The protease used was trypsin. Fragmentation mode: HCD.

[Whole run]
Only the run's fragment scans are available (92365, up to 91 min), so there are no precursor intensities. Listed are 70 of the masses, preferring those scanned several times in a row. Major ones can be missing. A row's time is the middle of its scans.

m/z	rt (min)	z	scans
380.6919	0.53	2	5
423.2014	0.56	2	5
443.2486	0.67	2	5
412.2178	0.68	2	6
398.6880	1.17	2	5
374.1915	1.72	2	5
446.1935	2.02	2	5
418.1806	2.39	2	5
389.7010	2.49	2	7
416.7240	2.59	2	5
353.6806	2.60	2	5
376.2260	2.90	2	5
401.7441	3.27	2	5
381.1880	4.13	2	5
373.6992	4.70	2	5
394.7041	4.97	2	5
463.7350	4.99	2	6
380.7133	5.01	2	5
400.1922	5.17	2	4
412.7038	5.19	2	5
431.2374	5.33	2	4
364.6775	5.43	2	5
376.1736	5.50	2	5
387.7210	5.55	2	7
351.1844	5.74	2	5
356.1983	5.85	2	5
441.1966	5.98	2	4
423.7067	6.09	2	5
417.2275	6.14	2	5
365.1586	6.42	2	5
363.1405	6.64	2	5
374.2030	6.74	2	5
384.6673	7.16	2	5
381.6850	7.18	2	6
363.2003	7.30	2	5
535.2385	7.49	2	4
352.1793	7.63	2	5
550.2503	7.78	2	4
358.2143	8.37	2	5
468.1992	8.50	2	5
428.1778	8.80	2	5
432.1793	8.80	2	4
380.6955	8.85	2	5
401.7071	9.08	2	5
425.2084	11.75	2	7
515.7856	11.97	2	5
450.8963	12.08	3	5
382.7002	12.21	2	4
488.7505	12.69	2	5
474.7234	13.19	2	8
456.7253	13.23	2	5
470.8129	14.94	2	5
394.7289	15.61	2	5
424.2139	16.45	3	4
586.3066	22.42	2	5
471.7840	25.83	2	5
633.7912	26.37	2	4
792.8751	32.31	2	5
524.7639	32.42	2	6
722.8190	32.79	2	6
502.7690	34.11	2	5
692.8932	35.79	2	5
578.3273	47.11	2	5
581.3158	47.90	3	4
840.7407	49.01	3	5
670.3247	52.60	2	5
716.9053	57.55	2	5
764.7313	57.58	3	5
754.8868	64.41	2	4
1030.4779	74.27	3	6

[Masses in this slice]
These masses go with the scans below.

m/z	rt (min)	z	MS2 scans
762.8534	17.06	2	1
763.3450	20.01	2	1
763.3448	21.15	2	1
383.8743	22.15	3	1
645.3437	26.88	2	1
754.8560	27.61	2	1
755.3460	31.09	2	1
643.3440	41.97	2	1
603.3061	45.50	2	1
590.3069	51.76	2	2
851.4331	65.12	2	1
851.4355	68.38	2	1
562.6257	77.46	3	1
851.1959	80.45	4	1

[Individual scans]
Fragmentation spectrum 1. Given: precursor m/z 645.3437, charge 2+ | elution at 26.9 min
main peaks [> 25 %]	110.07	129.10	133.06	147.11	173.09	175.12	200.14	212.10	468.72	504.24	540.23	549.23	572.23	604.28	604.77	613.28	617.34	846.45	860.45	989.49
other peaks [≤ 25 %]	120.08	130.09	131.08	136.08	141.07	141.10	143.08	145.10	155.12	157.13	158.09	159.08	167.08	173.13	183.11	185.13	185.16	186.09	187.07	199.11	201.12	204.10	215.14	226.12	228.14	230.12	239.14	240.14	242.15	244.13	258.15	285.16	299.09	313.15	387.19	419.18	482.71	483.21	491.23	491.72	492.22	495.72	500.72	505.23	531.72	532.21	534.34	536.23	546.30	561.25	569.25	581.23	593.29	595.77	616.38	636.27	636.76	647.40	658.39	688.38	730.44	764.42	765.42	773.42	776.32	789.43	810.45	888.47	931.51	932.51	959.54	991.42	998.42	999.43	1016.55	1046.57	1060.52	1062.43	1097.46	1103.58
Proposed sequence: not identified

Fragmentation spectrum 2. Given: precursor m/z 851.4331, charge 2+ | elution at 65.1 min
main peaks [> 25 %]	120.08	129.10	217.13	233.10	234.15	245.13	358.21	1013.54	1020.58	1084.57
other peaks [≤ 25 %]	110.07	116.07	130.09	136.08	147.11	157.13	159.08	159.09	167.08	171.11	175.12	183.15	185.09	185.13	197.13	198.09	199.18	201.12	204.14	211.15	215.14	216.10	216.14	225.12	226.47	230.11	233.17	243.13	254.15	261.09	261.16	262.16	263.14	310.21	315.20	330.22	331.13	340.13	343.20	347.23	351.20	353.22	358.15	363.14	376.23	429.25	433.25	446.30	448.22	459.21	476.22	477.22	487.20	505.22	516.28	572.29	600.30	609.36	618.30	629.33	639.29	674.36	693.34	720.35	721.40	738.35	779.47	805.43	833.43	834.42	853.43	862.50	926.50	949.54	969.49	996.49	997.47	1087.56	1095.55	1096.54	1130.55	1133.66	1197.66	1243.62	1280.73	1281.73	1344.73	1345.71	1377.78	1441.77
Proposed sequence: EMPFIASM[Oxidation]GIYVISK (near certain)
Explained peaks:
120.08: imm. F
129.10: y1-H2O
130.09: y1-NH3
136.08: imm. Y
147.11: y1
216.14: y2-H2O
233.10: a2
234.15: y2
261.09: b2
340.13: b3-H2O
347.23: y3
358.15: b3
358.21: int PFI
363.14: int ASM[Oxidation]G
376.23: int IYV
429.25: int PFIA
433.25: int GIYV
446.30: y4
487.20: b4-H2O
505.22: b4
516.28: int PFIAS
609.36: y5
618.30: b5
721.40: y13++
779.47: y7
862.50: y8-CH4SO
926.50: y8
949.54: y9-CH4SO
1013.54: y9
1020.58: y10-CH4SO
1084.57: y10
1133.66: y11-CH4SO
1197.66: y11
1280.73: y12-CH4SO
1281.73: y12-CH4SO 13C
1344.73: y12
1377.78: y13-CH4SO
1441.77: y13

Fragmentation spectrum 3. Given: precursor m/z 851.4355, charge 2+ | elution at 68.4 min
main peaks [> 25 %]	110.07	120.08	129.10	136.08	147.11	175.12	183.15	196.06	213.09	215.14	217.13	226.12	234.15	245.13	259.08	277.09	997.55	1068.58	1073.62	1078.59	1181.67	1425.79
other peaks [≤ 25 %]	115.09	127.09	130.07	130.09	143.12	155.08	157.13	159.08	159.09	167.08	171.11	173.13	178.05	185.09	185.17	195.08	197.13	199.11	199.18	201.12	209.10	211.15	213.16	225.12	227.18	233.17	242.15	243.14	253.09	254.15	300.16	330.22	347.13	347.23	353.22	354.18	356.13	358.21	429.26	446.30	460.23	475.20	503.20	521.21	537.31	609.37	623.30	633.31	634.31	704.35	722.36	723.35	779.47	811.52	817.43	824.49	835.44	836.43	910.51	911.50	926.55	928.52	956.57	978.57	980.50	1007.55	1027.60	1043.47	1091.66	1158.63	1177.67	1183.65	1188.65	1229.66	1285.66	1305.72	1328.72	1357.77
Same precursor as scan 2, but 3 min later. A modification may sit on another residue here, which would move the fragments between the two sites. The peaks in common include that scan's y1, y2, y3, y4, y5 and y7.
Proposed sequence: EM[Oxidation]PFIASMGIYVISK (near certain)
Explained peaks:
120.08: imm. F
129.10: y1-H2O
130.09: y1-NH3
136.08: imm. Y
147.11: y1
213.09: b2-CH4SO
234.15: y2
259.08: b2-H2O
277.09: b2
347.23: y3
356.13: b3-H2O
358.21: int PFI
446.30: y4
503.20: b4-H2O
521.21: b4
609.37: y5
779.47: y7
910.51: y8
997.55: y9
1068.58: y10
1181.67: y11
1328.72: y12
1425.79: y13

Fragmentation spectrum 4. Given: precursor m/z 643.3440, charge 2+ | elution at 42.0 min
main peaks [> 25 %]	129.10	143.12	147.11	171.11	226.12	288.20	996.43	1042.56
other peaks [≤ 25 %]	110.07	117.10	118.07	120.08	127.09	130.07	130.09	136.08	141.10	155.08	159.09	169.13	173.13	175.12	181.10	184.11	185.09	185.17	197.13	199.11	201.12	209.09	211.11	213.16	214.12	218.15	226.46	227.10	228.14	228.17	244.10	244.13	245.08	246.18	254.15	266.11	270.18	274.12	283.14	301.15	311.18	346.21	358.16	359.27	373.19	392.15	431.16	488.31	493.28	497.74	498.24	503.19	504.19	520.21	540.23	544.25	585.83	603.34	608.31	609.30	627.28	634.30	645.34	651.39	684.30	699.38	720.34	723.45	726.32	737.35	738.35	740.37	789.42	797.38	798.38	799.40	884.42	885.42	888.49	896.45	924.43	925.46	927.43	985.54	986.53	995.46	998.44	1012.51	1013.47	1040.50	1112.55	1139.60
Proposed sequence: DKGPVWDEIVK (near certain)
Explained peaks:
129.10: y1-H2O
130.09: y1-NH3
147.11: y1
159.09: imm. W
226.12: b2-H2O
227.10: b2-NH3
228.17: y2-H2O
244.13: b2
246.18: y2
254.15: int GPV
283.14: b3-H2O
301.15: b3
358.16: int DEI
359.27: y3
431.16: int WDE
488.31: y4
493.28: y8++
498.24: int PVWD
585.83: y10++
603.34: y5
627.28: int PVWDE
789.42: y6
798.38: b7
888.49: y7
927.43: b8
985.54: y8
1042.56: y9

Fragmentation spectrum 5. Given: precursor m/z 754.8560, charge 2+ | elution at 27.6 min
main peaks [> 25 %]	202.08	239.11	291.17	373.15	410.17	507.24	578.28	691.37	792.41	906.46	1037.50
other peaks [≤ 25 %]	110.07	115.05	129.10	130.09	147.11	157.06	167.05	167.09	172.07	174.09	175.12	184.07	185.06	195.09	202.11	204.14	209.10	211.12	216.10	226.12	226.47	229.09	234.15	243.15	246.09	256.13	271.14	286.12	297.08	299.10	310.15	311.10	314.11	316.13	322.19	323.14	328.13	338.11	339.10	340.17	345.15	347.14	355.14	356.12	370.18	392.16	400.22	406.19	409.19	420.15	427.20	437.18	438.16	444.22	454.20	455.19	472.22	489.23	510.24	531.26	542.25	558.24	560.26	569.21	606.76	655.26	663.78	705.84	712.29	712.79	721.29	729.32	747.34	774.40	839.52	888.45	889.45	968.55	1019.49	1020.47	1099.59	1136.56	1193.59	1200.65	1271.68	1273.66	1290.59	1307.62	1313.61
Proposed sequence: SNNGVMNTLATDGSK (near certain)
Explained peaks:
129.10: y1-H2O
130.09: y1-NH3
147.11: y1
172.07: int NG
174.09: a2
184.07: b2-H2O
185.06: b2-NH3
202.08: b2
216.10: int NT
229.09: int NN
234.15: y2
246.09: int MN
271.14: int NGV
286.12: int NNG
291.17: y3
299.10: b3-NH3
316.13: b3
345.15: a4
347.14: int MNT
355.14: b4-H2O
356.12: b4-NH3
373.15: b4
400.22: int NTLA
406.19: y4
444.22: a5
454.20: b5-H2O
455.19: b5-NH3
472.22: b5
489.23: y5-H2O
507.24: y5
560.26: y6-H2O
578.28: y6
691.37: y7
774.40: y8-H2O
792.41: y8
888.45: y9-H2O
906.46: y9
1019.49: y10-H2O
1020.47: y10-NH3
1037.50: y10
1136.56: y11
1193.59: y12
1290.59: y13-NH3
1307.62: y13
Probable second peptide in the scan: THATMEPVVIAANR (2+, m/z 755.40): y1 175.12, b2 239.11, b3 310.15, y8 839.52, y9 968.55, y10 1099.59, y12 1271.68

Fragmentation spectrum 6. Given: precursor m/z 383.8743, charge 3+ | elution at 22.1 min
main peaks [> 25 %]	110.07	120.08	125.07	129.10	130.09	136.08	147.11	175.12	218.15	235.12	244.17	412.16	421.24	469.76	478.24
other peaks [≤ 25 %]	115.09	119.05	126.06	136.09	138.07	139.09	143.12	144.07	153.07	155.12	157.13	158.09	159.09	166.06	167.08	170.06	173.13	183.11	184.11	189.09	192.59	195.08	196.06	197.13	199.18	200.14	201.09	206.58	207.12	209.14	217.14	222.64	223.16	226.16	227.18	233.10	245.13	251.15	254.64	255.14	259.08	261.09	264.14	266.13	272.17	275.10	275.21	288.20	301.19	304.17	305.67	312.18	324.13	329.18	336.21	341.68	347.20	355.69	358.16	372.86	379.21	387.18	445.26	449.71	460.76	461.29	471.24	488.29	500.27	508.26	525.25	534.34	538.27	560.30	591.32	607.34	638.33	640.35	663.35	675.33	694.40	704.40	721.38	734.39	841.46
Proposed sequence: NPPHLLMEAK (very likely)
Explained peaks:
110.07: imm. H
129.10: y1-H2O
130.09: y1-NH3
147.11: y1
184.11: a2
195.08: b2-NH3
200.14: y2-H2O
218.15: y2
329.18: y3-H2O
347.20: y3
421.24: y7++
445.26: int PPHL
460.76: y8-H2O++
461.29: int PHLL
469.76: y8++
478.24: y4
591.32: y5
704.40: y6
721.38: int PHLLME
841.46: y7

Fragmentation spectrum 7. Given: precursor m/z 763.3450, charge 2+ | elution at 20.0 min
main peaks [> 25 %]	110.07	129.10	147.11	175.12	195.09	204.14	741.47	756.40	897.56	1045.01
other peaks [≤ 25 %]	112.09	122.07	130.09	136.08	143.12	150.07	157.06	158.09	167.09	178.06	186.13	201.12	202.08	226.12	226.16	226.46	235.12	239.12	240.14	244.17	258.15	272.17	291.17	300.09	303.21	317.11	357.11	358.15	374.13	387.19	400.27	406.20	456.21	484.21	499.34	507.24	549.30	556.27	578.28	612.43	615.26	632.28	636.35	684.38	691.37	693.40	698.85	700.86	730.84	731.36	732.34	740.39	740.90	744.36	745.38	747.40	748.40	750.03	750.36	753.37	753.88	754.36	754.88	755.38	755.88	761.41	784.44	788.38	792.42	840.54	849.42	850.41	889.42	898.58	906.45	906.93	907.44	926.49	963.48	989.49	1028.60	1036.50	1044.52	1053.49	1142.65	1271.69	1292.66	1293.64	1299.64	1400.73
Compared with scan 5, the neutral mass is about 16.98 Da heavier. Recurring here: scan 5's y1, y3, y4, y5, y6, y7, y8 and y9.
Proposed sequence: SNN[Deamidated]GVM[Oxidation]NTLATDGSK (likely); alternatively SN[Deamidated]NGVM[Oxidation]NTLATDGSK (long shot)
Explained peaks under the best match:
129.10: y1-H2O
130.09: y1-NH3
147.11: y1
202.08: b2
291.17: y3
300.09: b3-NH3
317.11: b3
357.11: b4-NH3
374.13: b4
406.20: y4
507.24: y5
578.28: y6
691.37: y7
792.42: y8
889.42: y9-NH3
906.45: y9
989.49: y10-CH4SO
1053.49: y10

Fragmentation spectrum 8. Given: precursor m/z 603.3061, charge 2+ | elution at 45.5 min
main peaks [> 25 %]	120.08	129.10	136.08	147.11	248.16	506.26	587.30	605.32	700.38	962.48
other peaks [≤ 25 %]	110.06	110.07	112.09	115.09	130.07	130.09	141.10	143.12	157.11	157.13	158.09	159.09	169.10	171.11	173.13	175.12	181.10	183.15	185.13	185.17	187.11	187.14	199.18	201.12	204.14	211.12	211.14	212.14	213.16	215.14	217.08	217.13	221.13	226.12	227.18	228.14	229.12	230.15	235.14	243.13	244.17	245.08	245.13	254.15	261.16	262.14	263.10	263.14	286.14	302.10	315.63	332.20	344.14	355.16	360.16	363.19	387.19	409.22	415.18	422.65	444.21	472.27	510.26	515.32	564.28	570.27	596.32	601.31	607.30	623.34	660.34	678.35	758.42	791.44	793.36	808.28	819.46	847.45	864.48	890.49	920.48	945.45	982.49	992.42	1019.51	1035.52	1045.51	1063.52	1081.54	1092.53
Proposed sequence: LGDELATPFDK (near certain)
Explained peaks:
120.08: imm. F
129.10: y1-H2O
130.09: y1-NH3
143.12: a2
147.11: y1
171.11: b2
262.14: y2
286.14: b3
302.10: int GDE
360.16: int PFD
387.19: a4
409.22: y3
415.18: b4
506.26: y4
510.26: b5-H2O
660.34: y6-H2O
678.35: y6
791.44: y7
920.48: y8
1092.53: y10

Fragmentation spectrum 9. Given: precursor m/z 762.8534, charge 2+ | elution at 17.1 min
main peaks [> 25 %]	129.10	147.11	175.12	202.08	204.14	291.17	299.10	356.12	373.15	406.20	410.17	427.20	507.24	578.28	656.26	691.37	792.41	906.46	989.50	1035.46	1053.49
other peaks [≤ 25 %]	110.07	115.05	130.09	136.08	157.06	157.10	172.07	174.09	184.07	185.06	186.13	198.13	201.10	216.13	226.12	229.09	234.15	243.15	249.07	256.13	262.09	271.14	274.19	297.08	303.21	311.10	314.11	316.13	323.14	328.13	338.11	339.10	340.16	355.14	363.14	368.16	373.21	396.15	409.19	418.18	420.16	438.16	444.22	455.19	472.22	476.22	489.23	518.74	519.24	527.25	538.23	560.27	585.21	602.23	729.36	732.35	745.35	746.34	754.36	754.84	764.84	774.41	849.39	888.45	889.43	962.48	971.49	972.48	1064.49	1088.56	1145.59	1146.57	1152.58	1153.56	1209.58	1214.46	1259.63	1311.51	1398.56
Compared with scan 5, the neutral mass is about 15.99 Da heavier. Recurring here: scan 5's y2, y3, y4, y5, y6, y7, y8 and y9. Shifted by that mass: that scan's y10 to 1053.49, y12 to 1209.58.
Proposed sequence: SNNGVM[Oxidation]NTLATDGSK (near certain)
Explained peaks:
129.10: y1-H2O
130.09: y1-NH3
147.11: y1
157.10: int GV
172.07: int NG
174.09: a2
184.07: b2-H2O
185.06: b2-NH3
201.10: int NN-CO
202.08: b2
216.13: y2-H2O
229.09: int NN
234.15: y2
262.09: int M[Oxidation]N
271.14: int NGV
291.17: y3
299.10: b3-NH3
316.13: b3
355.14: b4-H2O
356.12: b4-NH3
363.14: int M[Oxidation]NT
373.15: b4
406.20: y4
418.18: int NGVM[Oxidation]
444.22: a5
455.19: b5-NH3
472.22: b5
476.22: int M[Oxidation]NTL
489.23: y5-H2O
507.24: y5
527.25: y10++
560.27: y6-H2O
578.28: y6
602.23: b6-NH3
691.37: y7
792.41: y8
888.45: y9-H2O
889.43: y9-NH3
906.46: y9
989.50: y10-CH4SO
1053.49: y10
1088.56: y11-CH4SO
1145.59: y12-CH4SO
1209.58: y12
1259.63: y13-CH4SO

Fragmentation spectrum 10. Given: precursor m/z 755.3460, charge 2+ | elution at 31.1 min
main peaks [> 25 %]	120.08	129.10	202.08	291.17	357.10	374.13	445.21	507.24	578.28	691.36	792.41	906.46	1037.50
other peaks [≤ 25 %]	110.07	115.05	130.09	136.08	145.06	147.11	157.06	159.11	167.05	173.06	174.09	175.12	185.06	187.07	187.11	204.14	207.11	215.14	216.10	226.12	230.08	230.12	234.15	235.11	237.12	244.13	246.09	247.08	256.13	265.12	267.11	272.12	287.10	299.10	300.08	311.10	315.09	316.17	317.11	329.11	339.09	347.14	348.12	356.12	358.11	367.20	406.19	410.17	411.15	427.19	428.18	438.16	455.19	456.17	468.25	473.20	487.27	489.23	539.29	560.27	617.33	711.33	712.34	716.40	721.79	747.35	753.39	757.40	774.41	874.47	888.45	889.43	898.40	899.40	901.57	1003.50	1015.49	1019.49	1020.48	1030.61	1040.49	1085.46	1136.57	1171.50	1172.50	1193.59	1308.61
Relative to scan 5, the neutral mass is about 0.98 Da heavier. The peaks in common include scan 5's y5, y6, y7, y8, y9, y10, y11 and y12. Moved by the same mass: scan 5's b3 to 317.11, b4 to 374.13, b5 to 473.20, y13 to 1308.61.
Proposed sequence: SNN[Deamidated]GVMNTLATDGSK (near certain)
Explained peaks:
129.10: y1-H2O
130.09: y1-NH3
145.06: int GS
147.11: y1
173.06: int N[Deamidated]G
174.09: a2
185.06: b2-NH3
202.08: b2
215.14: int TL
216.10: int NT
230.08: int NN[Deamidated]
234.15: y2
246.09: int MN
272.12: int N[Deamidated]GV
287.10: int NN[Deamidated]G
291.17: y3
299.10: b3-H2O
300.08: b3-NH3
317.11: b3
347.14: int MNT
356.12: b4-H2O
357.10: b4-NH3
374.13: b4
406.19: y4
445.21: a5
455.19: b5-H2O
456.17: b5-NH3
473.20: b5
489.23: y5-H2O
507.24: y5
560.27: y6-H2O
578.28: y6
691.36: y7
774.41: y8-H2O
792.41: y8
888.45: y9-H2O
889.43: y9-NH3
906.46: y9
1019.49: y10-H2O
1020.48: y10-NH3
1037.50: y10
1136.57: y11
1193.59: y12
1308.61: y13

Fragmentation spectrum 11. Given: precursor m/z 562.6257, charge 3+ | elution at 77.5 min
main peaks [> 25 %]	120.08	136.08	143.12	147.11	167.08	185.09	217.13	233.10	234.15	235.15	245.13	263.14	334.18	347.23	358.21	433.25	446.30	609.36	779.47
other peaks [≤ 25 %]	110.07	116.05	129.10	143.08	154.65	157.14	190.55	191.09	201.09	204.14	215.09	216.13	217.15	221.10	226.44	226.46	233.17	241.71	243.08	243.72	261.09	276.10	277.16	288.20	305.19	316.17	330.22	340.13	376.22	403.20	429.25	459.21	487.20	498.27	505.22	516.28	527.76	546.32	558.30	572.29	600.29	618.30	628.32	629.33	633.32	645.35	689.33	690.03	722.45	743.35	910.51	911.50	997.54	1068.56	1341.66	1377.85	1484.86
Compared with scan 2, the neutral mass is about 16.00 Da lighter. The peaks in common include scan 2's b4, b5, y1, y2, y3, y4, y5 and y7. Shifted by that mass: scan 2's y8 to 910.51, y9 to 997.54.
Proposed sequence: EMPFIASMGIYVISK (near certain)
Explained peaks:
120.08: imm. F
129.10: y1-H2O
136.08: imm. Y
147.11: y1
216.13: y2-H2O
217.13: int PF-CO
233.10: a2
234.15: y2
235.15: int YV-CO
243.08: b2-H2O
245.13: int PF
261.09: b2
263.14: int YV
276.10: int SMG
277.16: int IY
305.19: y5++
334.18: int GIY
340.13: b3-H2O
347.23: y3
358.21: int PFI
376.22: int IYV
403.20: int IASM
429.25: int PFIA
433.25: int GIYV
446.30: y4
487.20: b4-H2O
505.22: b4
516.28: int PFIAS
600.29: b5-H2O
609.36: y5
618.30: b5
689.33: b6
722.45: y6
779.47: y7
910.51: y8
997.54: y9

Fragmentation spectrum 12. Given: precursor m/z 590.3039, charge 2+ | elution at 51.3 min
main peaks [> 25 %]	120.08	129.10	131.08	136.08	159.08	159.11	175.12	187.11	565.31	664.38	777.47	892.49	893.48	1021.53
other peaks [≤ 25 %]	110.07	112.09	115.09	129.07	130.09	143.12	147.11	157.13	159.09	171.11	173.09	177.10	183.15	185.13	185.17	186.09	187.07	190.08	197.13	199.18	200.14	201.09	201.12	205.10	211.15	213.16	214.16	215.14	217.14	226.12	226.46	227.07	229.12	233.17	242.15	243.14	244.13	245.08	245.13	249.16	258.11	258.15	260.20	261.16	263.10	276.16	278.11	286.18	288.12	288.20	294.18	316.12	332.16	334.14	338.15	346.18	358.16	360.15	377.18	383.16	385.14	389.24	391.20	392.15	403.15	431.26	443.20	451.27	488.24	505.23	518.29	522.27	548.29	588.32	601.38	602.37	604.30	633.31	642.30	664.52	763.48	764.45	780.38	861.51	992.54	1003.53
Proposed sequence: SAEDLVNYLR (near certain)
Explained peaks:
112.09: imm. R-NH3
131.08: a2
136.08: imm. Y
159.08: b2
175.12: y1
288.12: b3
288.20: y2
316.12: int AED
358.16: int EDL
377.18: int VNY
385.14: b4-H2O
391.20: int NYL
403.15: b4
451.27: y3
548.29: y4-NH3
565.31: y4
664.38: y5
777.47: y6
892.49: y7
1003.53: y8-H2O
1021.53: y8

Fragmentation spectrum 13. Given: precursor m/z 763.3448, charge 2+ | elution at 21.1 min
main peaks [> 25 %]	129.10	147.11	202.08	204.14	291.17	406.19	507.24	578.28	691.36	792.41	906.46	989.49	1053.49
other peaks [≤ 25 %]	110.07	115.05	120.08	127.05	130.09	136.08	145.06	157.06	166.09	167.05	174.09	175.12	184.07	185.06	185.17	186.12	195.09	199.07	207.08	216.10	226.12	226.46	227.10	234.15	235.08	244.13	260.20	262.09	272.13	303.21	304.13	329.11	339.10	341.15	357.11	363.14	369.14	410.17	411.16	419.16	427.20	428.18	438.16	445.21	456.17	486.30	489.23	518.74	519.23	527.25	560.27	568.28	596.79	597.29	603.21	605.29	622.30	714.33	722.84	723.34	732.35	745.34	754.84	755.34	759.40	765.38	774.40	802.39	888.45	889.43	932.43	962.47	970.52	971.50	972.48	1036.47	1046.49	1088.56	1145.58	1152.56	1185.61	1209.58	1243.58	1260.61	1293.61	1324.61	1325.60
Compared with scan 9, the neutral mass is about 0.98 Da heavier. The peaks in common include scan 9's y5, y6, y7, y8, y9, y10, y10++ and y12.
Proposed sequence: SNN[Deamidated]GVM[Oxidation]NTLATDGSK (near certain)
Explained peaks:
127.05: int GS-H2O
129.10: y1-H2O
130.09: y1-NH3
145.06: int GS
147.11: y1
174.09: a2
184.07: b2-H2O
185.06: b2-NH3
202.08: b2
216.10: int NT
234.15: y2
262.09: int M[Oxidation]N
272.13: int N[Deamidated]GV
291.17: y3
304.13: int GVM[Oxidation]
357.11: b4-NH3
363.14: int M[Oxidation]NT
406.19: y4
419.16: int N[Deamidated]GVM[Oxidation]
456.17: b5-NH3
489.23: y5-H2O
507.24: y5
518.74: y10-NH3++
527.25: y10++
560.27: y6-H2O
578.28: y6
603.21: b6-NH3
605.29: y12++
691.36: y7
774.40: y8-H2O
792.41: y8
888.45: y9-H2O
889.43: y9-NH3
906.46: y9
989.49: y10-CH4SO
1036.47: y10-NH3
1053.49: y10
1088.56: y11-CH4SO
1145.58: y12-CH4SO
1152.56: y11
1209.58: y12
1260.61: y13-CH4SO
1324.61: y13

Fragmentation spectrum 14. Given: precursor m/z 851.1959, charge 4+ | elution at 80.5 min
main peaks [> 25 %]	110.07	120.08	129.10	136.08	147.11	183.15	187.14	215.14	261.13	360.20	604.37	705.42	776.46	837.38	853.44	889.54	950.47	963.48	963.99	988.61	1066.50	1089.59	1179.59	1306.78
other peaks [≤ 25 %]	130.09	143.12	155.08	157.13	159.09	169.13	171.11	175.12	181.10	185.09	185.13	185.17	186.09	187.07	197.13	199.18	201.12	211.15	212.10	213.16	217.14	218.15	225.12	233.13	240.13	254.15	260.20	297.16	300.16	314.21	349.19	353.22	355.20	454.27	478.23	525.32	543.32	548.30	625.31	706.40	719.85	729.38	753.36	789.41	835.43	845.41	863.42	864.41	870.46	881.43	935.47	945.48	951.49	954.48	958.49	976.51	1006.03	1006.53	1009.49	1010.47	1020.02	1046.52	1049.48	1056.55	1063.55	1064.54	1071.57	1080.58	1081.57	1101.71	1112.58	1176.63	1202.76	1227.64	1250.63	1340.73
Proposed sequence: EKYEEALLIKPDFYEGLLALGQQQFEMAK (very likely)
Explained peaks:
120.08: imm. F
129.10: y1-H2O
130.09: y1-NH3
136.08: imm. Y
147.11: y1
201.12: y2-NH3
218.15: y2
240.13: b2-H2O
300.16: int EGL
349.19: y3
454.27: int IKPD
478.23: y4
625.31: y5
753.36: y6
835.43: a7
845.41: b7-H2O
863.42: b7
864.41: y7-NH3
870.46: b14++
881.43: y7
951.49: y25+++
954.48: b16-H2O++
958.49: b8-H2O
963.48: b16++
963.99: b16++ 13C
976.51: b8
1009.49: y8
1020.02: b17++
1049.48: y9-NH3
1066.50: y9
1071.57: b9-H2O
1089.59: b9
1179.59: y10
1250.63: y11

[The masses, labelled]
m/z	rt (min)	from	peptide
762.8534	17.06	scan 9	SNNGVM[Oxidation]NTLATDGSK
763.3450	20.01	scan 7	SNN[Deamidated]GVM[Oxidation]NTLATDGSK (uncertain)
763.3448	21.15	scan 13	SNN[Deamidated]GVM[Oxidation]NTLATDGSK
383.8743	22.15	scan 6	NPPHLLMEAK
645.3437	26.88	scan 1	not assigned
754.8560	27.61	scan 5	SNNGVMNTLATDGSK
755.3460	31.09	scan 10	SNN[Deamidated]GVMNTLATDGSK
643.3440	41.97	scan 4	DKGPVWDEIVK
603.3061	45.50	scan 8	LGDELATPFDK
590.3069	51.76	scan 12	SAEDLVNYLR
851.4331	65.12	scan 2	EMPFIASM[Oxidation]GIYVISK
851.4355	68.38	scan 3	EM[Oxidation]PFIASMGIYVISK
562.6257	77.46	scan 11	EMPFIASMGIYVISK
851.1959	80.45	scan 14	EKYEEALLIKPDFYEGLLALGQQQFEMAK